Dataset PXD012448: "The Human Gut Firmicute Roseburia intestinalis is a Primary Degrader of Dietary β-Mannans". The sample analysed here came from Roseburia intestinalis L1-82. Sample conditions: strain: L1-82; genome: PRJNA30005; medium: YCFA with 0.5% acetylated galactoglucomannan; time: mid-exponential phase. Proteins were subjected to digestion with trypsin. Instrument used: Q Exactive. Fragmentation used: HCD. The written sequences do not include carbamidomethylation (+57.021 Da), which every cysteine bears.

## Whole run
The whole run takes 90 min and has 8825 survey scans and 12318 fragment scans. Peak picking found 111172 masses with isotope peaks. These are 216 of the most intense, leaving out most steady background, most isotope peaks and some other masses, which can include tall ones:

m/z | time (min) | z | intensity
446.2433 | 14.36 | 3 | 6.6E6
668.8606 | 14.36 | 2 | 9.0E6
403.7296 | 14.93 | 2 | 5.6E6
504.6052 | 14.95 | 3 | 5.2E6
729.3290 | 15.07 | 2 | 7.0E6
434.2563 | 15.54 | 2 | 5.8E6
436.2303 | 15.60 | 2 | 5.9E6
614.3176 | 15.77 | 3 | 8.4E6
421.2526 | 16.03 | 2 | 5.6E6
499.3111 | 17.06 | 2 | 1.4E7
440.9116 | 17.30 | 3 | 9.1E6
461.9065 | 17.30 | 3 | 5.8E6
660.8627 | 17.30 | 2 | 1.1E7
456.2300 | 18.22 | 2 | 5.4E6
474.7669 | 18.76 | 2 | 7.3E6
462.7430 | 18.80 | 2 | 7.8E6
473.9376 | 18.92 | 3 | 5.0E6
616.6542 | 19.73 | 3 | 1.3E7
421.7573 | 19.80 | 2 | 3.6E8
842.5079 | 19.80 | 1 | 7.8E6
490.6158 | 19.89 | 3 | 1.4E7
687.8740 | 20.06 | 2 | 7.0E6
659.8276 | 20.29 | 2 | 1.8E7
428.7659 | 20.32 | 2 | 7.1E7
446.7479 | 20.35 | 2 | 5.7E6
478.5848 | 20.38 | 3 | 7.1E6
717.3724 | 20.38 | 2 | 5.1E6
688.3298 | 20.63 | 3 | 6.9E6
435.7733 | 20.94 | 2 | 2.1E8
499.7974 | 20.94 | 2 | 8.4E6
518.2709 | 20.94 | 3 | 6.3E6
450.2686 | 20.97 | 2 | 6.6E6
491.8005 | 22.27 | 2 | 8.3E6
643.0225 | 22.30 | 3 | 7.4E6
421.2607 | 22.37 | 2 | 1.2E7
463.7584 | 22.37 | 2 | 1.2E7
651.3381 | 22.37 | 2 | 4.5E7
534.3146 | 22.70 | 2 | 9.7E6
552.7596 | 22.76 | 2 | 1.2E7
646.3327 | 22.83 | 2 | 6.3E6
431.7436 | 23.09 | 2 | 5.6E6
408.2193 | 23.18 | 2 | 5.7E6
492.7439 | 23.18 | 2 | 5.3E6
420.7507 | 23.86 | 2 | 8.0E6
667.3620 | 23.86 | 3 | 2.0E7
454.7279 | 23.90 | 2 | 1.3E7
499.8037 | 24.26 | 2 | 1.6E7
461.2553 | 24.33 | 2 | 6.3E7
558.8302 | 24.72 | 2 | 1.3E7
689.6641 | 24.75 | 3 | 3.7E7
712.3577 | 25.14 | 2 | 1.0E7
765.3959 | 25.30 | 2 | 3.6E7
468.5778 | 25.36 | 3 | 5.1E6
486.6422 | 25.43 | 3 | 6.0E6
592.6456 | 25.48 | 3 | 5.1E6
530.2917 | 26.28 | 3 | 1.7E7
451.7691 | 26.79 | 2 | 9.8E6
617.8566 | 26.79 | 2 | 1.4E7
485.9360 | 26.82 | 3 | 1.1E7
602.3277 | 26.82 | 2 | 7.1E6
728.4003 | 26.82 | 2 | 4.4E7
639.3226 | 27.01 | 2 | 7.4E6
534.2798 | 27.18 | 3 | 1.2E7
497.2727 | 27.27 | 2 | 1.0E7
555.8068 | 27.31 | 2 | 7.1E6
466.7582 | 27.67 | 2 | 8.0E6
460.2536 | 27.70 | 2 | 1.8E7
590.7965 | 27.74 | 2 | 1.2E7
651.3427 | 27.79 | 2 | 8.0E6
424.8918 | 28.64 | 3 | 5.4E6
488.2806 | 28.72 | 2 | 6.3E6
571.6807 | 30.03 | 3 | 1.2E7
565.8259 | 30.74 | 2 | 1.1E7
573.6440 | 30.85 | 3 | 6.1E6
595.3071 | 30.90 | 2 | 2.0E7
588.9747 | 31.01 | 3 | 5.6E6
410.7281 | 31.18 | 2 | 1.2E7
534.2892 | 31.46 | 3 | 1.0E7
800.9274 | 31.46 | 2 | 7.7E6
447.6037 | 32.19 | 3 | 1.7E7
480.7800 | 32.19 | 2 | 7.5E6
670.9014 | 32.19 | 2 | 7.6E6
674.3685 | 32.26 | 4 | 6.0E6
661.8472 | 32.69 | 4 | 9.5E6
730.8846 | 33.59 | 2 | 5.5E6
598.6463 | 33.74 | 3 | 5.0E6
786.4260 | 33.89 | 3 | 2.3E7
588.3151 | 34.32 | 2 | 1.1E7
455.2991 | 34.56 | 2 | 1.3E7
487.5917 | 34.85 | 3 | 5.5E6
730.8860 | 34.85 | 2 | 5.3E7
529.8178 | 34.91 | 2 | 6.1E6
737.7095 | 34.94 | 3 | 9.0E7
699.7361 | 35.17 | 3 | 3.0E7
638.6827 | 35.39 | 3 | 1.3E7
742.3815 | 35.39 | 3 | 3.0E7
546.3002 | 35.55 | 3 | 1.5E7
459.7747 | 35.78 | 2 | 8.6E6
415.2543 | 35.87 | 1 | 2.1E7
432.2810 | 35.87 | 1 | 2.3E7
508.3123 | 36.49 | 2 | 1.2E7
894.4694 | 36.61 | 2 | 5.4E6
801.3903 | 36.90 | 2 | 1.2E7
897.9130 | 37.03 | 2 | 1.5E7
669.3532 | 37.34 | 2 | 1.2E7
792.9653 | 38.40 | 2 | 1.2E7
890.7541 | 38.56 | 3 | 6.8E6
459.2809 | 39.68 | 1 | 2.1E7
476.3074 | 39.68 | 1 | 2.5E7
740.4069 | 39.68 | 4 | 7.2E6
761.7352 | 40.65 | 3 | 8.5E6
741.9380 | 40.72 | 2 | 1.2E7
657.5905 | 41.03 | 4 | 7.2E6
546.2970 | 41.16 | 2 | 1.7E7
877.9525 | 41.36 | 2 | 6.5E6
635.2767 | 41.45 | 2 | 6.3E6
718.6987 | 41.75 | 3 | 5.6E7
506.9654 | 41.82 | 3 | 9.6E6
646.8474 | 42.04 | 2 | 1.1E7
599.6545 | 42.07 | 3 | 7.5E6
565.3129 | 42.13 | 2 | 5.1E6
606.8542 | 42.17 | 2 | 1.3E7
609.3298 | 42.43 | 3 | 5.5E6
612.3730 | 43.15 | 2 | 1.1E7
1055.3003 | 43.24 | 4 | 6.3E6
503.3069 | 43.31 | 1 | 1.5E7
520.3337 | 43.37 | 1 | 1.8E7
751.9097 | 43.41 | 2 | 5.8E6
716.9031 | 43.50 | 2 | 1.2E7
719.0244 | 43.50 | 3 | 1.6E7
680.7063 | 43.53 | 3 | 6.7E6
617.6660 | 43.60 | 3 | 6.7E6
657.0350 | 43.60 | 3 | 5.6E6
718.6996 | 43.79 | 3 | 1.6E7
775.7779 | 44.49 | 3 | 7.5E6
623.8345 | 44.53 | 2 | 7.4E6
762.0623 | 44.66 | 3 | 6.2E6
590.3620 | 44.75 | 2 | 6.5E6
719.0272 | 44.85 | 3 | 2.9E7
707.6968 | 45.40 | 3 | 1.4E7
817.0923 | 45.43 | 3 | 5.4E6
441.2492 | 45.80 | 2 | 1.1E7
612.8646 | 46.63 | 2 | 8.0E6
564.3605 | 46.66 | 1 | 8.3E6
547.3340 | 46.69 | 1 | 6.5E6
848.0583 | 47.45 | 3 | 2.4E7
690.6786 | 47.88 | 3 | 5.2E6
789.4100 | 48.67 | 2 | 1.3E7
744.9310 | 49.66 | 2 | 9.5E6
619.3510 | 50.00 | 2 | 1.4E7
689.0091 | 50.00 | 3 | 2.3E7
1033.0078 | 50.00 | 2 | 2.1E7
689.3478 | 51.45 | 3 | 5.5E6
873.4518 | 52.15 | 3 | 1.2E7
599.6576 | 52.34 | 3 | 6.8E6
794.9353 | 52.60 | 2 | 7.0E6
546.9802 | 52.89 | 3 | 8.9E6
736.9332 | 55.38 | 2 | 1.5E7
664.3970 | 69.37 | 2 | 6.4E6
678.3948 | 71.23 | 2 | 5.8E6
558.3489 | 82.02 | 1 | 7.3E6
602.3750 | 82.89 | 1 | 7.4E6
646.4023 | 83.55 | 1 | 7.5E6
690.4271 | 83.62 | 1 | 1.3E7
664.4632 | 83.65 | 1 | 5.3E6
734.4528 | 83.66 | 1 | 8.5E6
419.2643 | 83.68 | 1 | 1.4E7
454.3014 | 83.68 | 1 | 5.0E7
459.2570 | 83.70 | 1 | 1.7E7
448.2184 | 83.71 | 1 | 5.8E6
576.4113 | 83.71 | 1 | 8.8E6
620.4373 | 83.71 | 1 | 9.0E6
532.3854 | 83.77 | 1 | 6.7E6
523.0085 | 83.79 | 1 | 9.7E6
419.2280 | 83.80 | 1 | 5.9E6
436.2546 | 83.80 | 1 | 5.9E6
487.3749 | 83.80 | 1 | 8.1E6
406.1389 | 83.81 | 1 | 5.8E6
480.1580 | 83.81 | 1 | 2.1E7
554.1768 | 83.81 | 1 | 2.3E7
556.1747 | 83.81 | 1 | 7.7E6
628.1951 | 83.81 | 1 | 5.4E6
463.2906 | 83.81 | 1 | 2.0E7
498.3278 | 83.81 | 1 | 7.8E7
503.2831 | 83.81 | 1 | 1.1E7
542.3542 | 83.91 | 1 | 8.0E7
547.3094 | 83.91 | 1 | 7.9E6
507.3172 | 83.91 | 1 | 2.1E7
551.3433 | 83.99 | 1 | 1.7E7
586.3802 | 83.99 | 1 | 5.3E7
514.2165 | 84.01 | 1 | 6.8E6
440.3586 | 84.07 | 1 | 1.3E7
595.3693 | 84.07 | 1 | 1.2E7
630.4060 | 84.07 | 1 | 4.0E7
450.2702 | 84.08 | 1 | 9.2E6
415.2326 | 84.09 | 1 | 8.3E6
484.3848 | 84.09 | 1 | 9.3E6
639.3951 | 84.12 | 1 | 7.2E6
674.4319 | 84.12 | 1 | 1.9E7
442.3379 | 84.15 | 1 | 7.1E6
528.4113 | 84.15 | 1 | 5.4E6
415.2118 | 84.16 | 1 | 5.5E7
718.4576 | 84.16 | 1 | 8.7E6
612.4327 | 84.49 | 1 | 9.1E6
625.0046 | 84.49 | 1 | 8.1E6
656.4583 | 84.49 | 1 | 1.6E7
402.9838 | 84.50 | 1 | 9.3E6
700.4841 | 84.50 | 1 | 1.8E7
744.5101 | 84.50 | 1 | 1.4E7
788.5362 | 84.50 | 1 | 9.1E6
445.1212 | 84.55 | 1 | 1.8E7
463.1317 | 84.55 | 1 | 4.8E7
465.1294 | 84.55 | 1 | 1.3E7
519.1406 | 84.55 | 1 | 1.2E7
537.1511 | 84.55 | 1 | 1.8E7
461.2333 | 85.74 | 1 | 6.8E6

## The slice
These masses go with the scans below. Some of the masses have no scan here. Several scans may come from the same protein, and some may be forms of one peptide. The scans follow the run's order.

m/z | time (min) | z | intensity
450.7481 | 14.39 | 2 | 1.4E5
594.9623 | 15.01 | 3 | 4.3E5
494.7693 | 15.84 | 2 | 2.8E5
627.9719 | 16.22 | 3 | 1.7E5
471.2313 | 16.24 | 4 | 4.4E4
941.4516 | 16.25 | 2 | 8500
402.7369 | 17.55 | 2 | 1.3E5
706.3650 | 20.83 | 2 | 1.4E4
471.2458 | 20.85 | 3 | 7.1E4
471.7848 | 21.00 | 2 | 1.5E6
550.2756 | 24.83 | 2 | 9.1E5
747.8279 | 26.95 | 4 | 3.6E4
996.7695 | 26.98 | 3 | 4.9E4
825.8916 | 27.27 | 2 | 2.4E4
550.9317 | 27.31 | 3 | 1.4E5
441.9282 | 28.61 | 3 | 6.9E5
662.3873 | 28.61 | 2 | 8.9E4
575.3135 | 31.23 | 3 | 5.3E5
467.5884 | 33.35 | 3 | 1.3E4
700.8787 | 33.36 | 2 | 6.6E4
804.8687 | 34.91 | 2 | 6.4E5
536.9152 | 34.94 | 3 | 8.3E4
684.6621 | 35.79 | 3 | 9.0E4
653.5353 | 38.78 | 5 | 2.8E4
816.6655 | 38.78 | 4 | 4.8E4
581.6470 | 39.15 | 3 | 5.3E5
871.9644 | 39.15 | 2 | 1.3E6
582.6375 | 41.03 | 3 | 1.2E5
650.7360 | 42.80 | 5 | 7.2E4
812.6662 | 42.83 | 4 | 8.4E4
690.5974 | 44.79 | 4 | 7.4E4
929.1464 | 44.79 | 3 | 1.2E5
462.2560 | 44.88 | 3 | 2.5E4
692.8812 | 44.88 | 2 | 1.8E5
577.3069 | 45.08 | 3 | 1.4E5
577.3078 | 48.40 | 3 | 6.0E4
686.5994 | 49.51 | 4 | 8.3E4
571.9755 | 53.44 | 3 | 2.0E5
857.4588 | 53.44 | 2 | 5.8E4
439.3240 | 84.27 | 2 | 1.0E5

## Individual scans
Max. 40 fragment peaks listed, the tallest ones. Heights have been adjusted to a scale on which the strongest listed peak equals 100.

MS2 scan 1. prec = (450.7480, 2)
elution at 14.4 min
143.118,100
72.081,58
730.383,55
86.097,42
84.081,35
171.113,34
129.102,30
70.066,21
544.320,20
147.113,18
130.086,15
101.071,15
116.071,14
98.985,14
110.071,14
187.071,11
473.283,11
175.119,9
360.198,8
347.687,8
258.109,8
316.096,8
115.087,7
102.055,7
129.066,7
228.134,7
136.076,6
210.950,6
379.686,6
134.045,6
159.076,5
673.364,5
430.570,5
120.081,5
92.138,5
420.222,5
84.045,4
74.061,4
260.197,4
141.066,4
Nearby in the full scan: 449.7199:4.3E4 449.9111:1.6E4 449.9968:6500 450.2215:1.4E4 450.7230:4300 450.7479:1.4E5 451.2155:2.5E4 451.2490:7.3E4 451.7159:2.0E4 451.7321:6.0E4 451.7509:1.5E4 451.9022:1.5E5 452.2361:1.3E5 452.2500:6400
What it could be:
* AVGEALANR	secure
Protein: Cytidylate kinase (cmk_3, C7GEB5)
What each peak is: y1 = 175.119, y3 = 360.198, y4 = 473.283, y5 = 544.320, y6 = 673.364, y7 = 730.383, b2 = 171.113, b3 = 228.134, a2 = 143.118, int(GE-CO) = 159.076, int(GE) = 187.071, int(GEA) = 258.109, imm V = 72.081, imm E-H2O = 84.045, imm L/I = 86.097, imm E = 102.055

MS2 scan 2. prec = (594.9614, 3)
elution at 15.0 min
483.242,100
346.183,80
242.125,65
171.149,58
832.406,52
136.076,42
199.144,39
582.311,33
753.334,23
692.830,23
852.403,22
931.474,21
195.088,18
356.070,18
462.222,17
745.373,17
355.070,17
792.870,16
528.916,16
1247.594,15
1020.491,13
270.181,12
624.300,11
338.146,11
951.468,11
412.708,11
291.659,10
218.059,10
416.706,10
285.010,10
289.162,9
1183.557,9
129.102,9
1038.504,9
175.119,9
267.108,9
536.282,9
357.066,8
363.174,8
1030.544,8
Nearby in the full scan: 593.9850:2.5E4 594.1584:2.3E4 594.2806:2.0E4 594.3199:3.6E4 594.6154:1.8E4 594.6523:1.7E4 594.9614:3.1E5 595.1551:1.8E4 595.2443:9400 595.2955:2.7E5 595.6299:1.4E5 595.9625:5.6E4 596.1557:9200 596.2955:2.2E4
What it could be:
* VVAEHGCVVSYVHGGGR	secure
Protein: Elongation factor Ts (tsf, C7GBS4)
What each peak is: y1 = 175.119, y3 = 289.162, y4 = 346.183, y5 = 483.242, y5^2 = 242.125, y6 = 582.311, y6^2 = 291.659, y7 = 745.373, y8 = 832.406, y8^2 = 416.706, y9 = 931.474, y10 = 1030.544, y12 = 1247.594, y12^2 = 624.300, y13^2 = 692.830, y15^2 = 792.870, y15^3 = 528.916, b2 = 199.144, b3 = 270.181, b5 = 536.282, b7 = 753.334, b8 = 852.403, b9 = 951.468, b10 = 1038.504, b10-H2O = 1020.491, b11-H2O = 1183.557, a2 = 171.149, int(HG) = 195.088, int(GC) = 218.059, int(EH) = 267.108, int(AEH) = 338.146, imm Y = 136.076

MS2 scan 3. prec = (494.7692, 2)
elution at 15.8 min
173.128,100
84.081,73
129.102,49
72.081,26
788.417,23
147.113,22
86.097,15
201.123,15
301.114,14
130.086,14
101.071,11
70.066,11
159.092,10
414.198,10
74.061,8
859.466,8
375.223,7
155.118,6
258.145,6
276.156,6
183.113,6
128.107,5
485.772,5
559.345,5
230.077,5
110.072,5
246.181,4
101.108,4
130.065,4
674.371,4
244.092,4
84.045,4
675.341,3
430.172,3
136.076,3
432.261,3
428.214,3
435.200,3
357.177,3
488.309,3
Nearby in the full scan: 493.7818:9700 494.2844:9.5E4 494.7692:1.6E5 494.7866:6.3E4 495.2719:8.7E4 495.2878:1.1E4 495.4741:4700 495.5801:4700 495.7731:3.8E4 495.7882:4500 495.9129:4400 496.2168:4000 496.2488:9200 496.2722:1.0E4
What it could be:
* TVNDALVEK	secure
Protein: Elongation factor Ts (tsf, C7GBS4)
What each peak is: y1 = 147.113, y2 = 276.156, y3 = 375.223, y4 = 488.309, y5 = 559.345, y6 = 674.371, y7 = 788.417, b2 = 201.123, y1-H2O = 129.102, y1-NH3 = 130.086, y2-H2O = 258.145, b2-H2O = 183.113, a1 = 74.061, a2 = 173.128, int(ND) = 230.077, int(NDA) = 301.114, int(NDAL) = 414.198, imm V = 72.081, imm E-H2O = 84.045, imm K-NH3 = 84.081, imm L/I = 86.097, imm K = 101.108

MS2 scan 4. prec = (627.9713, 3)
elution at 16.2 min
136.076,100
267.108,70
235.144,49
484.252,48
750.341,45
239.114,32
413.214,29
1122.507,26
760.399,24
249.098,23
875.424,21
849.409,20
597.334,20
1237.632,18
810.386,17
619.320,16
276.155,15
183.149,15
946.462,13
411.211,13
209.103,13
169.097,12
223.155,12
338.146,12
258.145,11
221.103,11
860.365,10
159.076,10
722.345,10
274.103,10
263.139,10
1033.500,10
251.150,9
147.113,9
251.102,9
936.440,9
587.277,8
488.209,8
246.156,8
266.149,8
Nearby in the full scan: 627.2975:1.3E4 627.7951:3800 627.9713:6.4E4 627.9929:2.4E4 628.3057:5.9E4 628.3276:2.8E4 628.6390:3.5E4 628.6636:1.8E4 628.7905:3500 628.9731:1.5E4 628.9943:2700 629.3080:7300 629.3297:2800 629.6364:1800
What it could be:
* YVSRDEVSADYIAHEK	secure
Protein: Elongation factor Ts (tsf, C7GBS4)
What each peak is: y1 = 147.113, y2 = 276.155, y3 = 413.214, y4 = 484.252, y5 = 597.334, y6 = 760.399, y7 = 875.424, y8 = 946.462, y9 = 1033.500, y14^2 = 810.386, b2 = 263.139, b6 = 750.341, b7 = 849.409, b8 = 936.440, b10 = 1122.507, y2-H2O = 258.145, a2 = 235.144, a6 = 722.345, int(SA) = 159.076, int(AH) = 209.103, int(HE-CO) = 239.114, int(HE-H2O) = 249.098, int(HE) = 267.108, int(SAD) = 274.103, int(AHE) = 338.146, int(SRDE) = 488.209, imm Y = 136.076

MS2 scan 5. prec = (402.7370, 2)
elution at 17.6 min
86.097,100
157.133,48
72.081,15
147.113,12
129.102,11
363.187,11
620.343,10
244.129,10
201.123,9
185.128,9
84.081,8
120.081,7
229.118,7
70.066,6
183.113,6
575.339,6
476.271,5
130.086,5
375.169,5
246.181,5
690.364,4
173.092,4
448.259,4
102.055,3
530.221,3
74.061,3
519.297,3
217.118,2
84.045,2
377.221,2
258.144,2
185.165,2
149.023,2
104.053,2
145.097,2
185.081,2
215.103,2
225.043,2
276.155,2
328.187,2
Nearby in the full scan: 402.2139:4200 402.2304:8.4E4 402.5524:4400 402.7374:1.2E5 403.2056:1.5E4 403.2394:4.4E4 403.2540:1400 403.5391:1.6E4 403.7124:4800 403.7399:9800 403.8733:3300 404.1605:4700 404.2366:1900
What it could be:
* AITAAMVK	secure
Protein: Elongation factor Ts (tsf, C7GBS4)
What each peak is: y1 = 147.113, y2 = 246.181, y3 = 377.221, y4 = 448.259, y5 = 519.297, y6 = 620.343, b2 = 185.128, y1-H2O = 129.102, y1-NH3 = 130.086, a2 = 157.133, int(TA-CO) = 145.097, int(TA) = 173.092, int(TAA) = 244.129, int(TAAM) = 375.169, imm V = 72.081, imm T = 74.061, imm K-NH3 = 84.081, imm L/I = 86.097, imm M = 104.053

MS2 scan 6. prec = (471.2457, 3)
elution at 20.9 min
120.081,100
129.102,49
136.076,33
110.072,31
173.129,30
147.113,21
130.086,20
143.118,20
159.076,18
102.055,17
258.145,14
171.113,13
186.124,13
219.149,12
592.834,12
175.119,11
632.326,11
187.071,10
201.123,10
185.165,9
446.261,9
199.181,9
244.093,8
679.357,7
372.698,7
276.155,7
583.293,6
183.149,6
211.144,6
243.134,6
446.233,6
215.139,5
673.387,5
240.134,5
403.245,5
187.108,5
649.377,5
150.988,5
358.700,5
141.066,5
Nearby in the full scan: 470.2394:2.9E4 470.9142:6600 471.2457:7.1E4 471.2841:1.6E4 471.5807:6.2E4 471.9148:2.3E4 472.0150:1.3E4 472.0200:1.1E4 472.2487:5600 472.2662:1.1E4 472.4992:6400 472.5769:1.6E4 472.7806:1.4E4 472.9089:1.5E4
What it could be:
* FVRFETGEGLEK	secure
Protein: Elongation factor Ts (tsf, C7GBS4)
What each peak is: y1 = 147.113, y2 = 276.155, y4 = 446.261, y6 = 632.326, y10^2 = 583.293, b3 = 403.245, b5 = 679.357, y1-H2O = 129.102, y1-NH3 = 130.086, y2-H2O = 258.145, a2 = 219.149, int(GEG) = 244.093, imm E = 102.055, imm F = 120.081

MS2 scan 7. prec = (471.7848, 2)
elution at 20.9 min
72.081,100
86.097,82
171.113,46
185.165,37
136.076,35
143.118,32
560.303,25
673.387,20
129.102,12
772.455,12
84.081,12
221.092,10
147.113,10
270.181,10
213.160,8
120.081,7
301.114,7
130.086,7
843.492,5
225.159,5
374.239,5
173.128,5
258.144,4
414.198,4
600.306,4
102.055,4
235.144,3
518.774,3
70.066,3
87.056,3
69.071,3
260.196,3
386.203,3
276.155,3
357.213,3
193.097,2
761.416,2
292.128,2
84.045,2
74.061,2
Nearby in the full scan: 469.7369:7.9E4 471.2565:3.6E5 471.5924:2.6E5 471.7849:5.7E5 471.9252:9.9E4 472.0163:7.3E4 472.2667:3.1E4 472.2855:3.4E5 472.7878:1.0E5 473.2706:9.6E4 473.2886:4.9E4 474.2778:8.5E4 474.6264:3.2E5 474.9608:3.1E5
What it could be:
* VAVIGENLK	secure
Protein: Elongation factor Ts (tsf, C7GBS4)
What each peak is: y1 = 147.113, y2 = 260.196, y3 = 374.239, y5 = 560.303, y6 = 673.387, y7 = 772.455, y8 = 843.492, b2 = 171.113, b3 = 270.181, y1-H2O = 129.102, y1-NH3 = 130.086, y3-NH3 = 357.213, a2 = 143.118, int(VI-CO) = 185.165, int(VI) = 213.160, int(GEN) = 301.114, int(IGEN) = 414.198, imm V = 72.081, imm E-H2O = 84.045, imm K-NH3 = 84.081, imm L/I = 86.097, imm N = 87.056, imm E = 102.055

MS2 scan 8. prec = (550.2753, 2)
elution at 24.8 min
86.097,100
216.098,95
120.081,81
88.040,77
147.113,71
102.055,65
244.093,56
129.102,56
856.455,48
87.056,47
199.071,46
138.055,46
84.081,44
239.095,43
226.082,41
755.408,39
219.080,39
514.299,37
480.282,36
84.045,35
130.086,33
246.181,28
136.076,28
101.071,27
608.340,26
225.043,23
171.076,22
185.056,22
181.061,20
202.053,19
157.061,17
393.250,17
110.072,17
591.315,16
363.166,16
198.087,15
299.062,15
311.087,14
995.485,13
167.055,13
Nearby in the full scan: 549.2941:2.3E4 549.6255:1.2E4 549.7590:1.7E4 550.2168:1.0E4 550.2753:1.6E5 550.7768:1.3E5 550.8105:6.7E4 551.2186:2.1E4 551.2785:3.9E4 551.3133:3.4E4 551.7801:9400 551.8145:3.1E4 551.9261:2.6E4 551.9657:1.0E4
What it could be:
* NETFQSFVK	secure
Protein: Elongation factor Ts (tsf, C7GBS4)
What each peak is: y1 = 147.113, y2 = 246.181, y3 = 393.250, y4 = 480.282, y5 = 608.340, y6 = 755.408, y7 = 856.455, b2 = 244.093, y1-H2O = 129.102, y1-NH3 = 130.086, y5-NH3 = 591.315, b2-H2O = 226.082, a1 = 87.056, a2 = 216.098, int(FQS) = 363.166, imm E-H2O = 84.045, imm K-NH3 = 84.081, imm Q = 101.071, imm E = 102.055, imm F = 120.081

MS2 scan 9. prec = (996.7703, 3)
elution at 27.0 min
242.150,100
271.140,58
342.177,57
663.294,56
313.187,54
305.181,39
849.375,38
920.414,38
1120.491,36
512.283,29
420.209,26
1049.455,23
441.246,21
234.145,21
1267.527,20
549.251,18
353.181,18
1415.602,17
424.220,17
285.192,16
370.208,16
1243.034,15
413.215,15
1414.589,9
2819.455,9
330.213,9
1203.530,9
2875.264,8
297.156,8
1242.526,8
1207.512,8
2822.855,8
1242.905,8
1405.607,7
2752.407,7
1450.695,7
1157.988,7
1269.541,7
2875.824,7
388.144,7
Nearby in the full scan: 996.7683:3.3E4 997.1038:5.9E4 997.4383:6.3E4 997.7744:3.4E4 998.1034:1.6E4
What it could be:
* AVAAQAVNSDAKDM[+15.9949]DAFM[+15.9949]AEAWNEDASK	secure
Protein: Elongation factor Ts (tsf, C7GBS4)
What each peak is: y2 = 234.145, y3 = 305.181, y4 = 420.209, y5 = 549.251, y6 = 663.294, y7 = 849.375, y8 = 920.414, y9 = 1049.455, y10 = 1120.491, y11 = 1267.527, y12 = 1414.589, b3 = 242.150, b4 = 313.187, b5 = 441.246, b6 = 512.283, y11-CH4SO = 1203.530, b5-NH3 = 424.220, a4 = 285.192, int(AAQ) = 271.140, int(AAQA) = 342.177, int(VAAQ) = 370.208, int(NSDA) = 388.144, int(QAVN) = 413.215

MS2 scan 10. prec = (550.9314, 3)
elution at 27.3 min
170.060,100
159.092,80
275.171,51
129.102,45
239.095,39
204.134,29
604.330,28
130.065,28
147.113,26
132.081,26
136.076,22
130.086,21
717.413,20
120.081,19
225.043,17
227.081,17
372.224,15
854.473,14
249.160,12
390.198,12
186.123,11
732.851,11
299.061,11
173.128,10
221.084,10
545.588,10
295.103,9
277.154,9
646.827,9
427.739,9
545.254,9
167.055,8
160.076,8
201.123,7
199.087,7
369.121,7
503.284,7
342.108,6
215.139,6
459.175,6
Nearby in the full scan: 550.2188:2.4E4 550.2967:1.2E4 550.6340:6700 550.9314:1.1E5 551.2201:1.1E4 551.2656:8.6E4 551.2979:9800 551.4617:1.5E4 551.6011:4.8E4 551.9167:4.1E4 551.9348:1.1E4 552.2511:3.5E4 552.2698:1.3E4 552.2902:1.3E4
What it could be:
* WGDSTSYHLTLDAGK	secure
Protein: Cytidylate kinase (cmk_3, C7GEB5)
What each peak is: y1 = 147.113, y2 = 204.134, y3 = 275.171, y4 = 390.198, y5 = 503.284, y6 = 604.330, y7 = 717.413, y8 = 854.473, y8^2 = 427.739, y12^2 = 646.827, y14^2 = 732.851, y1-H2O = 129.102, y1-NH3 = 130.086, y2-H2O = 186.123, p-NH3^3 = 545.254, int(LT) = 215.139, imm Y = 136.076, imm W = 159.092, p-NH3^3 M+1 = 545.588

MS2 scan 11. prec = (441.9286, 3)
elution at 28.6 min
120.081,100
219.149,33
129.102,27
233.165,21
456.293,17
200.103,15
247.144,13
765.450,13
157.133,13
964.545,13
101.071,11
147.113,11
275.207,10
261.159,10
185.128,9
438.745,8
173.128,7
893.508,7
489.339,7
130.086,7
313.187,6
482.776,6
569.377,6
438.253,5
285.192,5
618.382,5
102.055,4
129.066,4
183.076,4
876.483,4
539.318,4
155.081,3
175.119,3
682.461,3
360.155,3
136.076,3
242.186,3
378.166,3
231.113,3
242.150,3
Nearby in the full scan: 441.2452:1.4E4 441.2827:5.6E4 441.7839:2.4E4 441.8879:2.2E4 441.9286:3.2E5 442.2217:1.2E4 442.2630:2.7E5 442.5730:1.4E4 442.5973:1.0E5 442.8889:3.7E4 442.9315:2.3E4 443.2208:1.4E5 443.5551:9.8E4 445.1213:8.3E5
What it could be:
* VFLAQFETIKK	secure
Protein: Cytidylate kinase (cmk_3, C7GEB5)
What each peak is: y1 = 147.113, y2 = 275.207, y4 = 489.339, y5 = 618.382, y6 = 765.450, y7 = 893.508, y8 = 964.545, y8^2 = 482.776, y9^2 = 539.318, b2 = 247.144, y1-H2O = 129.102, y1-NH3 = 130.086, y7-NH3 = 876.483, y7-H2O^2 = 438.253, y7-NH3^2 = 438.745, a2 = 219.149, int(LA-CO) = 157.133, int(LA) = 185.128, int(AQ) = 200.103, int(FL-CO) = 233.165, int(IK) = 242.186, int(FL) = 261.159, int(LAQ) = 313.187, int(FET-H2O) = 360.155, int(FET) = 378.166, imm Q = 101.071, imm E = 102.055, imm F = 120.081

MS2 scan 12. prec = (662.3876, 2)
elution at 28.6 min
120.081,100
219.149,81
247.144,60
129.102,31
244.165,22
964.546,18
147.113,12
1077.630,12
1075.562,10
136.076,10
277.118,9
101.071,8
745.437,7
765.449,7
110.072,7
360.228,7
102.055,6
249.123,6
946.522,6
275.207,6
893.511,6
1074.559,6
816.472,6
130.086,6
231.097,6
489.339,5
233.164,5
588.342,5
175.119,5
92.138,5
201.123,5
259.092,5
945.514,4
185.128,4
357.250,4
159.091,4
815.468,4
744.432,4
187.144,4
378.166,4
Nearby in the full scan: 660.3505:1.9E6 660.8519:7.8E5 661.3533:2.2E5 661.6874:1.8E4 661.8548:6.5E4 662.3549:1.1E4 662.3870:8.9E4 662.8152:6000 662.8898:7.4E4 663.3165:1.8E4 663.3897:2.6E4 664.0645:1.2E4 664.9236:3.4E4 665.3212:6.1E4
The same neutral mass as scan 11, in a different charge state and at about the same time. Shared peaks include scan 11's b2, y1, y2, y4, y6, y7 and y8.
What it could be:
* VFLAQFETIKK	secure
Protein: Cytidylate kinase (cmk_3, C7GEB5)
What each peak is: y1 = 147.113, y2 = 275.207, y4 = 489.339, y6 = 765.449, y7 = 893.511, y8 = 964.546, y9 = 1077.630, b2 = 247.144, b3 = 360.228, y1-H2O = 129.102, y1-NH3 = 130.086, a2 = 219.149, int(LA) = 185.128, int(ET) = 231.097, int(FE-CO) = 249.123, int(FE) = 277.118, int(FET) = 378.166, imm Q = 101.071, imm E = 102.055, imm F = 120.081

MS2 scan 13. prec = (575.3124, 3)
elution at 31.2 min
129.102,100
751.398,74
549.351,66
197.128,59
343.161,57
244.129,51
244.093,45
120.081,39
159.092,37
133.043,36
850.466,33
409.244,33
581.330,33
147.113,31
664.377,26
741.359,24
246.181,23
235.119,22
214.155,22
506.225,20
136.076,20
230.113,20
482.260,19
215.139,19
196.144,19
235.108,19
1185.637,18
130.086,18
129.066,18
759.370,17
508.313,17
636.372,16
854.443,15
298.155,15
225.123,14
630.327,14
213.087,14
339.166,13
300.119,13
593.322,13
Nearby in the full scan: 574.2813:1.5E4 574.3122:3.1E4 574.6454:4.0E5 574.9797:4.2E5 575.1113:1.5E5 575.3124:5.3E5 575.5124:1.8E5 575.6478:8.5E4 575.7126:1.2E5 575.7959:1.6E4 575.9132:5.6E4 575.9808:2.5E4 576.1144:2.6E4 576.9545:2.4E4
What it could be:
* ELKEVCLVDQVYVK at M+2	secure
Protein: Elongation factor Ts (tsf, C7GBS4)
What each peak is: y1 = 147.113, y2 = 246.181, y3 = 409.244, y4 = 508.313, y5 = 636.372, y6 = 751.398, y7 = 850.466, b6 = 759.370, y1-H2O = 129.102, y1-NH3 = 130.086, b2-H2O = 225.123, b4-H2O = 482.260, b5-H2O = 581.330, b6-H2O = 741.359, b7-H2O = 854.443, a2 = 215.139, int(VDQ) = 343.161, int(DQVY) = 506.225, imm C(cam) = 133.043, imm Y = 136.076

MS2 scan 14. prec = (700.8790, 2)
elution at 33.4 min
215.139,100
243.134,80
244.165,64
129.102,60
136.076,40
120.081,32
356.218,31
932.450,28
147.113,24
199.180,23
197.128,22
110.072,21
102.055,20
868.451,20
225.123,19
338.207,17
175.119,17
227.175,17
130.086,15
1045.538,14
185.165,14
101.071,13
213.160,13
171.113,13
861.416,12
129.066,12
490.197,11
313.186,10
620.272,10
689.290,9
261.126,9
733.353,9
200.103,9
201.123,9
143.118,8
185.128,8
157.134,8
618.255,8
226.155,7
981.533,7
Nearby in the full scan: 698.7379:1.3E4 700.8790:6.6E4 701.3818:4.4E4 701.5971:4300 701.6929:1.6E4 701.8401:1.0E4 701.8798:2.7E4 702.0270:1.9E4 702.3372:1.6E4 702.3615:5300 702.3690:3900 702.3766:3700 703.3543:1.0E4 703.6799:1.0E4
What it could be:
* EILLAQIM[+15.9949]NDPK	secure
Protein: Elongation factor Ts (tsf, C7GBS4)
What each peak is: y1 = 147.113, y2 = 244.165, y5 = 620.272, y6 = 733.353, y7 = 861.416, y8 = 932.450, y9 = 1045.538, b2 = 243.134, b3 = 356.218, y1-H2O = 129.102, y1-NH3 = 130.086, y2-H2O = 226.155, y8-CH4SO = 868.451, y9-CH4SO = 981.533, b2-H2O = 225.123, b3-H2O = 338.207, a1 = 102.055, a2 = 215.139, int(LA-CO) = 157.134, int(LA) = 185.128, int(IL-CO) = 199.180, int(AQ) = 200.103, int(IL) = 227.175, int(IM[+15.9949]) = 261.126, int(LAQ) = 313.186, int(IM[+15.9949]ND) = 490.197, imm Q = 101.071

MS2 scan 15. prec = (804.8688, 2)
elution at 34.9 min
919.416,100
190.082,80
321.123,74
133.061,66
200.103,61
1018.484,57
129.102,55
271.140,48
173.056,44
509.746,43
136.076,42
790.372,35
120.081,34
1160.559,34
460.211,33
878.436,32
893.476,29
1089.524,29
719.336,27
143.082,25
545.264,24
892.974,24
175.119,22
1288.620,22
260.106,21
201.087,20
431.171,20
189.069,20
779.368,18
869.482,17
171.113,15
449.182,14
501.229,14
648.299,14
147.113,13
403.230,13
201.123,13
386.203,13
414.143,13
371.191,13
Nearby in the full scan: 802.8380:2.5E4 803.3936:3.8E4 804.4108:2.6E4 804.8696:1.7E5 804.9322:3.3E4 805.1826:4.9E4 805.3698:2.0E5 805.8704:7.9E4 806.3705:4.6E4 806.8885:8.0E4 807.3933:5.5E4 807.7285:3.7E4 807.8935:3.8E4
What it could be:
* KQEDFAAEVAAQMGN	secure
Protein: Elongation factor Ts (tsf, C7GBS4)
What each peak is: y1 = 133.061, y2 = 190.082, y3 = 321.123, y4 = 449.182, b3 = 386.203, b4 = 501.229, b5 = 648.299, b6 = 719.336, b7 = 790.372, b8 = 919.416, b8^2 = 460.211, b9 = 1018.484, b9^2 = 509.746, b10 = 1089.524, b10^2 = 545.264, b11 = 1160.559, b12 = 1288.620, y2-NH3 = 173.056, y4-H2O = 431.171, int(AA) = 143.082, int(VA) = 171.113, int(MG) = 189.069, int(AQ) = 200.103, int(AE) = 201.087, int(QM) = 260.106, int(AAQ) = 271.140, int(AAEV) = 371.191, imm F = 120.081

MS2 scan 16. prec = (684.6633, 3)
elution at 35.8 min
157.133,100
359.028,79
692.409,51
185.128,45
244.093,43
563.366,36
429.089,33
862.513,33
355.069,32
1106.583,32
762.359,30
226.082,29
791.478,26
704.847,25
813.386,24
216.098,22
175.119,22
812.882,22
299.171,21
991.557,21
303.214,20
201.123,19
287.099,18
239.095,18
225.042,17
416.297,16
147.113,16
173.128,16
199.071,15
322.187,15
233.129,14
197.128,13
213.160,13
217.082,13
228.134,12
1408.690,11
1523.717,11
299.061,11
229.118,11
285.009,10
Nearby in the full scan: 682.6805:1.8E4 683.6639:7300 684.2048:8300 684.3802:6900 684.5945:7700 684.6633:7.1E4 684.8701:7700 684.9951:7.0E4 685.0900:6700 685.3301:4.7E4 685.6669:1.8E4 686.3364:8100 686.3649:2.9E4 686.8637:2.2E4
What it could be:
* ALNETN[+0.9840]GNMDEAVEFLRK	secure
Protein: Elongation factor Ts (tsf, C7GBS4)
What each peak is: y1 = 147.113, y2 = 303.214, y3 = 416.297, y4 = 563.366, y5 = 692.409, y6 = 791.478, y7 = 862.513, y8 = 991.557, y9 = 1106.583, y12 = 1408.690, y12^2 = 704.847, y13 = 1523.717, y13^2 = 762.359, y14^2 = 812.882, b2 = 185.128, b3 = 299.171, a2 = 157.133, int(TN[+0.9840]-H2O) = 199.071, int(VE-CO) = 201.123, int(NE-CO) = 216.098, int(TN[+0.9840]) = 217.082, int(NE-H2O) = 226.082, int(LN) = 228.134, int(VE) = 229.118, int(NE) = 244.093, int(N[+0.9840]GN) = 287.099, y14^2 M+1 = 813.386

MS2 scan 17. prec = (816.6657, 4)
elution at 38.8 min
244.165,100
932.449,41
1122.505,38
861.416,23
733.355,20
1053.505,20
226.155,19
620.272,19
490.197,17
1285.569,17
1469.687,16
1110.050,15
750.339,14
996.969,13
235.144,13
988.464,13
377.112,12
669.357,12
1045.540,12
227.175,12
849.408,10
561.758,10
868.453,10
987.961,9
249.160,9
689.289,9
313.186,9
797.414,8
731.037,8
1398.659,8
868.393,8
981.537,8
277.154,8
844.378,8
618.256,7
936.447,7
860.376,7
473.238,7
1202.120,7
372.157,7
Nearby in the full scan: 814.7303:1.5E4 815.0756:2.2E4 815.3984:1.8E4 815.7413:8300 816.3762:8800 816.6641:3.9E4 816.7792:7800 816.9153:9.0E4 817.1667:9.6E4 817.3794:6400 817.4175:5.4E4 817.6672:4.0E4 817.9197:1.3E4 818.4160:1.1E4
Compared with scan 14, the neutral mass is about 1862.89 Da heavier. Shared peaks include scan 14's y2, y5, y6, y7, y8 and y9.
What it could be:
* YVSRDEVSADYIAHEKEILLAQIM[+15.9949]NDPK	secure
Protein: Elongation factor Ts (tsf, C7GBS4)
What each peak is: y2 = 244.165, y4 = 473.238, y5 = 620.272, y6 = 733.355, y7 = 861.416, y8 = 932.449, y9 = 1045.540, b6 = 750.339, b7 = 849.408, b8 = 936.447, b10 = 1122.505, b10^2 = 561.758, b11 = 1285.569, b12 = 1398.659, b13 = 1469.687, b15^2 = 868.393, b17^2 = 996.969, b18^2 = 1053.505, b19^2 = 1110.050, b21^2 = 1202.120, y2-H2O = 226.155, y6-CH4SO = 669.357, y7-CH4SO = 797.414, y7-NH3 = 844.378, y8-CH4SO = 868.453, y17-NH3^2 = 981.537, b17-H2O^2 = 987.961, b17-NH3^2 = 988.464, a2 = 235.144, int(IL) = 227.175, int(YI-CO) = 249.160, int(YI) = 277.154, int(LAQ) = 313.186, int(M[+15.9949]ND) = 377.112, int(IM[+15.9949]ND) = 490.197

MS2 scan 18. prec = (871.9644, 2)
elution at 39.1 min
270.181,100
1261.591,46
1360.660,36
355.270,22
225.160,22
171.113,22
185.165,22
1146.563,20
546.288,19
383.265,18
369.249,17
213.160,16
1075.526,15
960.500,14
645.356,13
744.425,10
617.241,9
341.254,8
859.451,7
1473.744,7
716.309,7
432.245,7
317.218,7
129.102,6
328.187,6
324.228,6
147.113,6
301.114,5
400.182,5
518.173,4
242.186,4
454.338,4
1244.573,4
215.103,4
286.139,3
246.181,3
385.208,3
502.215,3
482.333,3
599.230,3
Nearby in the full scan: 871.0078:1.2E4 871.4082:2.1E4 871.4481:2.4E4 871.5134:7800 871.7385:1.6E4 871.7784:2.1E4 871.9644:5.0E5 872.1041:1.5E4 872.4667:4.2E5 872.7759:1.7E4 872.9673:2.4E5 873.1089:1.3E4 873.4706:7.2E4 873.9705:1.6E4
What it could be:
* IGVIVDADTDVVNDAVK	secure
Protein: Elongation factor Ts (tsf, C7GBS4)
What each peak is: y1 = 147.113, y2 = 246.181, y3 = 317.218, y4 = 432.245, y5 = 546.288, y6 = 645.356, y7 = 744.425, y8 = 859.451, y9 = 960.500, y10 = 1075.526, y11 = 1146.563, y12 = 1261.591, y13 = 1360.660, y14 = 1473.744, b2 = 171.113, b3 = 270.181, b4 = 383.265, b5 = 482.333, y1-H2O = 129.102, y12-NH3 = 1244.573, a3 = 242.186, a4 = 355.270, a5 = 454.338, int(VI-CO) = 185.165, int(VI) = 213.160, int(VD) = 215.103, int(VDA) = 286.139, int(NDA) = 301.114, int(IVD) = 328.187, int(GVIV) = 369.249, int(VNDA) = 400.182

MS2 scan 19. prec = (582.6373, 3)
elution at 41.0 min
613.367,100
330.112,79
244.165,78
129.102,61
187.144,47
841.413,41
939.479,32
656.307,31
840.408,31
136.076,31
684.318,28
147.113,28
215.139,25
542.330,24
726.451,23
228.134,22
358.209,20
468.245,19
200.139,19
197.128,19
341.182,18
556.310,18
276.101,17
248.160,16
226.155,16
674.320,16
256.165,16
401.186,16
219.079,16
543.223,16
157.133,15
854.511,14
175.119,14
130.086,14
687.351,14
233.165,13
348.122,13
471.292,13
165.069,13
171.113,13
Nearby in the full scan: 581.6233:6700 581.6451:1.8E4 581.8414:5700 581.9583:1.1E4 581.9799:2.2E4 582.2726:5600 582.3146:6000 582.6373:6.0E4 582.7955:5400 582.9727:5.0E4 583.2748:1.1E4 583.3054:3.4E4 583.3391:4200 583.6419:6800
What it could be:
* EAM[+15.9949]VNIAM[+15.9949]QIAALNPK	secure
Protein: Elongation factor Ts (tsf, C7GBS4)
What each peak is: y1 = 147.113, y2 = 244.165, y3 = 358.209, y4 = 471.292, y5 = 542.330, y6 = 613.367, y7 = 726.451, y8 = 854.511, b3 = 348.122, b6 = 674.320, y1-H2O = 129.102, y1-NH3 = 130.086, y2-H2O = 226.155, y3-NH3 = 341.182, b3-H2O = 330.112, b5-H2O = 543.223, b6-H2O = 656.307, int(NI-CO) = 200.139, int(AM[+15.9949]) = 219.079, int(NI) = 228.134, int(IAA) = 256.165, int(M[+15.9949]Q) = 276.101

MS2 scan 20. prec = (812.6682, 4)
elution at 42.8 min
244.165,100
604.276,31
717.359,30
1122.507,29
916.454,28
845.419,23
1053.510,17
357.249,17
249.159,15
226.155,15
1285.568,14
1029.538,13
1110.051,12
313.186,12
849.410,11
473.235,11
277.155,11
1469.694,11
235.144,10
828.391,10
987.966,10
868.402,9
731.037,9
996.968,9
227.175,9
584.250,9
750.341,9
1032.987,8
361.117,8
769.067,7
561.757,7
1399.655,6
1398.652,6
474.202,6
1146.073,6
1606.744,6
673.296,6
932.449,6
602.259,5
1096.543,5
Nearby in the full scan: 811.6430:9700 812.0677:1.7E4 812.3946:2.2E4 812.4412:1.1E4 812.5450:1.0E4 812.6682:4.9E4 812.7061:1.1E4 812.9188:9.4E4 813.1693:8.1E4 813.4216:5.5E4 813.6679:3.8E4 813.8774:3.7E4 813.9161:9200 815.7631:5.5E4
Compared with scan 17, this peptide measures about 15.99 Da lighter. The peaks in common include that scan's b12, b13, b15^2, b17^2, b18^2, b19^2, y2 and y4. Moved by the same mass: that scan's y5 to 604.276, y6 to 717.359, y7 to 845.419, y8 to 916.454, y9 to 1029.538.
What it could be:
* YVSRDEVSADYIAHEKEILLAQIMNDPK	secure
Protein: Elongation factor Ts (tsf, C7GBS4)
What each peak is: y2 = 244.165, y4 = 473.235, y5 = 604.276, y6 = 717.359, y7 = 845.419, y8 = 916.454, y9 = 1029.538, b6 = 750.341, b7 = 849.410, b10 = 1122.507, b10^2 = 561.757, b11 = 1285.568, b12 = 1398.652, b13 = 1469.694, b14 = 1606.744, b15^2 = 868.402, b16^2 = 932.449, b17^2 = 996.968, b18^2 = 1053.510, b19^2 = 1110.051, y2-H2O = 226.155, y7-NH3 = 828.391, b17-H2O^2 = 987.966, a2 = 235.144, int(IL) = 227.175, int(YI-CO) = 249.159, int(YI) = 277.155, int(LAQ) = 313.186, int(MND) = 361.117, int(IMND) = 474.202, b12 M+1 = 1399.655

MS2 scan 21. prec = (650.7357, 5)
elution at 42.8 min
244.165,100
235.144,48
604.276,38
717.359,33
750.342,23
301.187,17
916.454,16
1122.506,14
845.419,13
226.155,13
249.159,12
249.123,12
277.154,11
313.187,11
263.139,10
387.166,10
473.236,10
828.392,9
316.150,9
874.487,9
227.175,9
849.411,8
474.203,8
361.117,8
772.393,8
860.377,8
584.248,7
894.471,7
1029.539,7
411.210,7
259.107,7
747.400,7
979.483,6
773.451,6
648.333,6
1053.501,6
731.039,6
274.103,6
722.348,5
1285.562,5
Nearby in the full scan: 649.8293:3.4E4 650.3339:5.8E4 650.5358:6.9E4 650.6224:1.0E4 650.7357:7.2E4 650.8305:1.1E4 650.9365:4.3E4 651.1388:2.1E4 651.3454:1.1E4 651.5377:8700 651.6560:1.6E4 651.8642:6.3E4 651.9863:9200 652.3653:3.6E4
What it could be:
* YVSRDEVSADYIAHEKEILLAQIMNDPK at M+2	probable
Protein: Elongation factor Ts (tsf, C7GBS4)
What each peak is: y2 = 244.165, y4 = 473.236, y5 = 604.276, y6 = 717.359, y7 = 845.419, y8 = 916.454, y9 = 1029.539, b2 = 263.139, b6 = 750.342, b7 = 849.411, b10 = 1122.506, b11 = 1285.562, b18^2 = 1053.501, y2-H2O = 226.155, y7-NH3 = 828.392, a2 = 235.144, a6 = 722.348, int(IL) = 227.175, int(YI-CO) = 249.159, int(SAD) = 274.103, int(YI) = 277.154, int(LAQ) = 313.187, int(EVS) = 316.150, int(MND) = 361.117, int(IMND) = 474.203

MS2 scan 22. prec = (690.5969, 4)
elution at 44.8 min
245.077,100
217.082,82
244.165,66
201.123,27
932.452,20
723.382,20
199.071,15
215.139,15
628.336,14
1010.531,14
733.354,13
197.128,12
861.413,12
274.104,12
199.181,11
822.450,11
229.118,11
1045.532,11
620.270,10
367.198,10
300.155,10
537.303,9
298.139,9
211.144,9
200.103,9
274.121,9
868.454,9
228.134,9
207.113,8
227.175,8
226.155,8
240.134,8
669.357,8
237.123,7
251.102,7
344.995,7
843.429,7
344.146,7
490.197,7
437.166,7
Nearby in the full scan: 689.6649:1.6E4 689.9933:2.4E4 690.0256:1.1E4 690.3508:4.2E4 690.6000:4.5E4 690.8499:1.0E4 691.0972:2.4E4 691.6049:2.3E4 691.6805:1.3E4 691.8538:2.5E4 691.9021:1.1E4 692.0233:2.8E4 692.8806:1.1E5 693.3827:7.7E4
What it could be:
* DEVSADYIAHEKEILLAQIM[+15.9949]NDPK at M+1	probable
Protein: Elongation factor Ts (tsf, C7GBS4)
What each peak is: y2 = 244.165, y4^2 = 237.123, y5 = 620.270, y6 = 733.354, y7 = 861.413, y8 = 932.452, y9 = 1045.532, b2 = 245.077, b3 = 344.146, y2-H2O = 226.155, y6-CH4SO = 669.357, y8-CH4SO = 868.454, a2 = 217.082, int(IL-CO) = 199.181, int(AQ) = 200.103, int(EV-CO) = 201.123, int(IL) = 227.175, int(EV) = 229.118, int(SAD) = 274.104, int(SADY) = 437.166, int(IM[+15.9949]ND) = 490.197

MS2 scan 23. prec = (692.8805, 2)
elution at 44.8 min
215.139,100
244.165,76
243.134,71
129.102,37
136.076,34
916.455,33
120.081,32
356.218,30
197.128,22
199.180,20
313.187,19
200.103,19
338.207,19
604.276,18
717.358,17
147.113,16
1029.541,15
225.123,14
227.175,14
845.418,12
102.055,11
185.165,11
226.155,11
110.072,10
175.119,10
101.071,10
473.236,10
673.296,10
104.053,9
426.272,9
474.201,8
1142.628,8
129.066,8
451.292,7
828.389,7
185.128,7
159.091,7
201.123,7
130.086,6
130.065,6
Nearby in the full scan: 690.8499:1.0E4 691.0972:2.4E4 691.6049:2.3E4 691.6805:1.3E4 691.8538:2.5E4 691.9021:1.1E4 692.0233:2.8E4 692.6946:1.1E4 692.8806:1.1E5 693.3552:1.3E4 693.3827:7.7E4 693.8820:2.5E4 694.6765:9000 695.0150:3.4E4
Against scan 14, the neutral mass is about 16.00 Da lighter. Shared peaks include that scan's b2, b3, y1 and y2. Shifted by that mass: scan 14's y5 to 604.276, y6 to 717.358, y7 to 845.418, y8 to 916.455, y9 to 1029.541.
What it could be:
* EILLAQIMNDPK	secure
Protein: Elongation factor Ts (tsf, C7GBS4)
What each peak is: y1 = 147.113, y2 = 244.165, y4 = 473.236, y5 = 604.276, y6 = 717.358, y7 = 845.418, y8 = 916.455, y9 = 1029.541, y10 = 1142.628, b2 = 243.134, b3 = 356.218, y1-H2O = 129.102, y1-NH3 = 130.086, y2-H2O = 226.155, y7-NH3 = 828.389, b2-H2O = 225.123, b3-H2O = 338.207, b4-H2O = 451.292, a1 = 102.055, a2 = 215.139, int(LA) = 185.128, int(IL-CO) = 199.180, int(AQ) = 200.103, int(IL) = 227.175, int(LAQ) = 313.187, int(LLAQ) = 426.272, int(IMND) = 474.201, imm Q = 101.071, imm M = 104.053

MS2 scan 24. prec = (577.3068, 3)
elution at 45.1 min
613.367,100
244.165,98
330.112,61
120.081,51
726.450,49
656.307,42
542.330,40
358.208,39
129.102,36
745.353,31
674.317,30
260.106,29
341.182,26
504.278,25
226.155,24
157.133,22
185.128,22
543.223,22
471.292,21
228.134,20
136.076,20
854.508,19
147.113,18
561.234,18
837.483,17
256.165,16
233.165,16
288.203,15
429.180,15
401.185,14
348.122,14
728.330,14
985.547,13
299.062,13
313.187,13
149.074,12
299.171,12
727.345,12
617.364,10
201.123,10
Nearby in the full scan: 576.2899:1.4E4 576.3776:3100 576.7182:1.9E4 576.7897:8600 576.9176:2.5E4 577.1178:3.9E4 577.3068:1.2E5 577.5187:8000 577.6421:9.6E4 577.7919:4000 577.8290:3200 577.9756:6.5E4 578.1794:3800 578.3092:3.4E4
Against scan 19, the neutral mass is about 15.99 Da lighter. Recurring here: that scan's y1, y2, y3, y4, y5, y6, y7 and y8.
What it could be:
* EAM[+15.9949]VNIAMQIAALNPK	secure
Protein: Elongation factor Ts (tsf, C7GBS4)
What each peak is: y1 = 147.113, y2 = 244.165, y3 = 358.208, y4 = 471.292, y5 = 542.330, y6 = 613.367, y7 = 726.450, y8 = 854.508, y9 = 985.547, b3 = 348.122, b5 = 561.234, b6 = 674.317, b7 = 745.353, y1-H2O = 129.102, y2-H2O = 226.155, y3-NH3 = 341.182, y8-NH3 = 837.483, b3-H2O = 330.112, b4-H2O = 429.180, b5-H2O = 543.223, b6-H2O = 656.307, b7-H2O = 727.345, b7-NH3 = 728.330, int(IA-CO) = 157.133, int(IA) = 185.128, int(NI) = 228.134, int(IAA) = 256.165, int(MQ) = 260.106, int(NIA) = 299.171, int(QIA) = 313.187

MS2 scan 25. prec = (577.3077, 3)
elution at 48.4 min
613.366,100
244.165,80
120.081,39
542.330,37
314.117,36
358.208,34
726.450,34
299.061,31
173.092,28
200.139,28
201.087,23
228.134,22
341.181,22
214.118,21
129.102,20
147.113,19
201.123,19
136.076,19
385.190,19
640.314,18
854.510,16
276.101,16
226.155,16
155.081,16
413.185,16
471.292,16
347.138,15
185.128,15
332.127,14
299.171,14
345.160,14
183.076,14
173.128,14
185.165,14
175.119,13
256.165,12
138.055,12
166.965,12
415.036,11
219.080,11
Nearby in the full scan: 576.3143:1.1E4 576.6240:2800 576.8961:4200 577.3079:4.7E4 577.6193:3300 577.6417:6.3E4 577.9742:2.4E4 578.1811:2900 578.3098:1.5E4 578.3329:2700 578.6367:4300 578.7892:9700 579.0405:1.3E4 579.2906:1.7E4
Same precursor as scan 24, but 3 min later. A modification may sit on another residue here, which would move the fragments between the two sites. Recurring here: that scan's y1, y2, y3, y4, y5, y6, y7 and y8.
What it could be:
* EAMVNIAM[+15.9949]QIAALNPK	secure
Protein: Elongation factor Ts (tsf, C7GBS4)
What each peak is: y1 = 147.113, y2 = 244.165, y3 = 358.208, y4 = 471.292, y5 = 542.330, y6 = 613.366, y7 = 726.450, y8 = 854.510, b2 = 201.087, b3 = 332.127, y1-H2O = 129.102, y2-H2O = 226.155, y3-NH3 = 341.181, b2-H2O = 183.076, b3-H2O = 314.117, b4-H2O = 413.185, b6-H2O = 640.314, a2 = 173.092, int(IA) = 185.128, int(NI-CO) = 200.139, int(VN) = 214.118, int(AM[+15.9949]) = 219.080, int(NI) = 228.134, int(IAA) = 256.165, int(M[+15.9949]Q) = 276.101, int(NIA) = 299.171, int(MVN) = 345.160, int(AM[+15.9949]Q) = 347.138

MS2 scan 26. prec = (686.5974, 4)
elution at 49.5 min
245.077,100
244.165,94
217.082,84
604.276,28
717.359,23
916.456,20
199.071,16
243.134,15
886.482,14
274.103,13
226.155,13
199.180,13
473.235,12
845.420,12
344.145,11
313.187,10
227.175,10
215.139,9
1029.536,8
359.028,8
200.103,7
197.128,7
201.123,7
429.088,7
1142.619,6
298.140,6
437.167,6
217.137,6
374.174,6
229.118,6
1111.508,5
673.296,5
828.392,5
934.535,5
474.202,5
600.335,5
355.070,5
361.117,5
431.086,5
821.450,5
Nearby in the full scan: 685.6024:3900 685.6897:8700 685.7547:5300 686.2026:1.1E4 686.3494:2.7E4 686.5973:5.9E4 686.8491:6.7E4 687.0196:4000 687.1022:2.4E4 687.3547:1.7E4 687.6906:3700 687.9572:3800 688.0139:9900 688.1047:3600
What it could be:
* DEVSADYIAHEKEILLAQIMNDPK at M+1	probable
Protein: Elongation factor Ts (tsf, C7GBS4)
What each peak is: y2 = 244.165, y4 = 473.235, y5 = 604.276, y6 = 717.359, y7 = 845.420, y8 = 916.456, y9 = 1029.536, y10 = 1142.619, y14^2 = 821.450, b2 = 245.077, b3 = 344.145, y2-H2O = 226.155, y7-NH3 = 828.392, a2 = 217.082, int(IL-CO) = 199.180, int(AQ) = 200.103, int(EV-CO) = 201.123, int(EI-CO) = 215.139, int(IL) = 227.175, int(EV) = 229.118, int(EI) = 243.134, int(SAD) = 274.103, int(LAQ) = 313.187, int(MND) = 361.117, int(SADY) = 437.167, int(IMND) = 474.202

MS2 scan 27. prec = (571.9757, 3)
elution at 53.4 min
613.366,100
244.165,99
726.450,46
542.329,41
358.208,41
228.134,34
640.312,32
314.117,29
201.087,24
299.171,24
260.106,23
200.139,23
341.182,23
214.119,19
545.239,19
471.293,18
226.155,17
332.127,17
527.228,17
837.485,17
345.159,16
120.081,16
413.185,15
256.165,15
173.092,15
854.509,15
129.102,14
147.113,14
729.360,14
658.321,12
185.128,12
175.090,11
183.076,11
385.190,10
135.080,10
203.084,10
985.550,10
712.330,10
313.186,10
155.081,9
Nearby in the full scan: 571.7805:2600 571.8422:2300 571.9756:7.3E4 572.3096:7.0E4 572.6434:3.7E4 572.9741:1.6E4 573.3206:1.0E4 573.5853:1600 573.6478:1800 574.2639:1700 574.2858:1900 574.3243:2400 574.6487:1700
Compared with scan 24, this peptide measures about 15.99 Da lighter. Shared peaks include scan 24's y2, y3, y4, y5, y6, y7, y8 and y9. Shifted by that mass: scan 24's b3 to 332.127, b5 to 545.239, b6 to 658.321, b7 to 729.360.
What it could be:
* EAMVNIAMQIAALNPK	secure
Protein: Elongation factor Ts (tsf, C7GBS4)
What each peak is: y1 = 147.113, y2 = 244.165, y3 = 358.208, y4 = 471.293, y5 = 542.329, y6 = 613.366, y7 = 726.450, y8 = 854.509, y9 = 985.550, b2 = 201.087, b3 = 332.127, b5 = 545.239, b6 = 658.321, b7 = 729.360, y1-H2O = 129.102, y2-H2O = 226.155, y3-NH3 = 341.182, y8-NH3 = 837.485, b2-H2O = 183.076, b3-H2O = 314.117, b4-H2O = 413.185, b5-H2O = 527.228, b6-H2O = 640.312, b7-NH3 = 712.330, a2 = 173.092, int(AM-CO) = 175.090, int(IA) = 185.128, int(NI-CO) = 200.139, int(AM) = 203.084, int(VN) = 214.119, int(NI) = 228.134, int(IAA) = 256.165, int(MQ) = 260.106, int(NIA) = 299.171, int(QIA) = 313.186, int(MVN) = 345.159

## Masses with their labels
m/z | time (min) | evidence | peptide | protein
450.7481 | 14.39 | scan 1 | AVGEALANR | Cytidylate kinase (C7GEB5)
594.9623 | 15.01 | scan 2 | VVAEHGCVVSYVHGGGR | tsf
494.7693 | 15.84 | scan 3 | TVNDALVEK | tsf
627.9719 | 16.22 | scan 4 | YVSRDEVSADYIAHEK | tsf
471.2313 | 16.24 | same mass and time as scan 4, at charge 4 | YVSRDEVSADYIAHEK | tsf
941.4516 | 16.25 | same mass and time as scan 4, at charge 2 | YVSRDEVSADYIAHEK | tsf
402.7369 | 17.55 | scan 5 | AITAAMVK | tsf
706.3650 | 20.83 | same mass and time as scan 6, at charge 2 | FVRFETGEGLEK | tsf
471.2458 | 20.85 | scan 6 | FVRFETGEGLEK | tsf
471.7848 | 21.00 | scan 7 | VAVIGENLK | tsf
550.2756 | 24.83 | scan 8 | NETFQSFVK | tsf
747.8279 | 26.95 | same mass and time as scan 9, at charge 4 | AVAAQAVNSDAKDM[+15.9949]DAFM[+15.9949]AEAWNEDASK | tsf
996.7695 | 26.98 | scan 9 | AVAAQAVNSDAKDM[+15.9949]DAFM[+15.9949]AEAWNEDASK | tsf
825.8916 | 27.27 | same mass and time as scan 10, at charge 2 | WGDSTSYHLTLDAGK | Cytidylate kinase (C7GEB5)
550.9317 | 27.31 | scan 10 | WGDSTSYHLTLDAGK | Cytidylate kinase (C7GEB5)
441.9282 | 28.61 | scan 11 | VFLAQFETIKK | Cytidylate kinase (C7GEB5)
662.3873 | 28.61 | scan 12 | VFLAQFETIKK | Cytidylate kinase (C7GEB5)
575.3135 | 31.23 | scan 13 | ELKEVCLVDQVYVK at M+2 | tsf
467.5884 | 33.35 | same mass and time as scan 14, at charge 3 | EILLAQIM[+15.9949]NDPK | tsf
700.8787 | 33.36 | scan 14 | EILLAQIM[+15.9949]NDPK | tsf
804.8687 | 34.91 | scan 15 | KQEDFAAEVAAQMGN | tsf
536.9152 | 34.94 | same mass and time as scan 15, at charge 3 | KQEDFAAEVAAQMGN | tsf
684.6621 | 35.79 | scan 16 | ALNETN[+0.9840]GNMDEAVEFLRK | tsf
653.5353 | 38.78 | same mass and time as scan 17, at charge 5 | YVSRDEVSADYIAHEKEILLAQIM[+15.9949]NDPK | tsf
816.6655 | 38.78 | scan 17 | YVSRDEVSADYIAHEKEILLAQIM[+15.9949]NDPK | tsf
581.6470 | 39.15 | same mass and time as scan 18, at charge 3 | IGVIVDADTDVVNDAVK | tsf
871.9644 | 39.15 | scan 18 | IGVIVDADTDVVNDAVK | tsf
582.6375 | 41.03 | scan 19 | EAM[+15.9949]VNIAM[+15.9949]QIAALNPK | tsf
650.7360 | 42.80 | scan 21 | YVSRDEVSADYIAHEKEILLAQIMNDPK at M+2 | tsf
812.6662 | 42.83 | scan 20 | YVSRDEVSADYIAHEKEILLAQIMNDPK | tsf
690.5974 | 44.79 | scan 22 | DEVSADYIAHEKEILLAQIM[+15.9949]NDPK at M+1 | tsf
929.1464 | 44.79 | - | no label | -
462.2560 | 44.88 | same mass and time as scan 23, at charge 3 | EILLAQIMNDPK | tsf
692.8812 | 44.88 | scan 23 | EILLAQIMNDPK | tsf
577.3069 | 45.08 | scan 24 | EAM[+15.9949]VNIAMQIAALNPK | tsf
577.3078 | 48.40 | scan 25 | EAMVNIAM[+15.9949]QIAALNPK | tsf
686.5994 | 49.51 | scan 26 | DEVSADYIAHEKEILLAQIMNDPK at M+1 | tsf
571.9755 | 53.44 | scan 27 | EAMVNIAMQIAALNPK | tsf
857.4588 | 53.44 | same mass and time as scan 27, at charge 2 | EAMVNIAMQIAALNPK | tsf
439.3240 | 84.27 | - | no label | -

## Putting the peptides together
- Scans 1, 10, 11 and 12: 3 peptides of Cytidylate kinase (cmk_3, C7GEB5). These scans cover residues 18-26, 90-100 and 174-188 of its 209 residues.
- Scans 2, 3, 4, 5, 6, 7, 8, 9, 13, 14, 15, 16, 17, 18, 19, 20, 21, 22, 23, 24, 25, 26 and 27: 16 peptides of Elongation factor Ts (tsf, C7GBS4). These scans cover residues 2-9, 25-42, 86-140, 147-224, 244-257 and 285-311 of its 311 residues.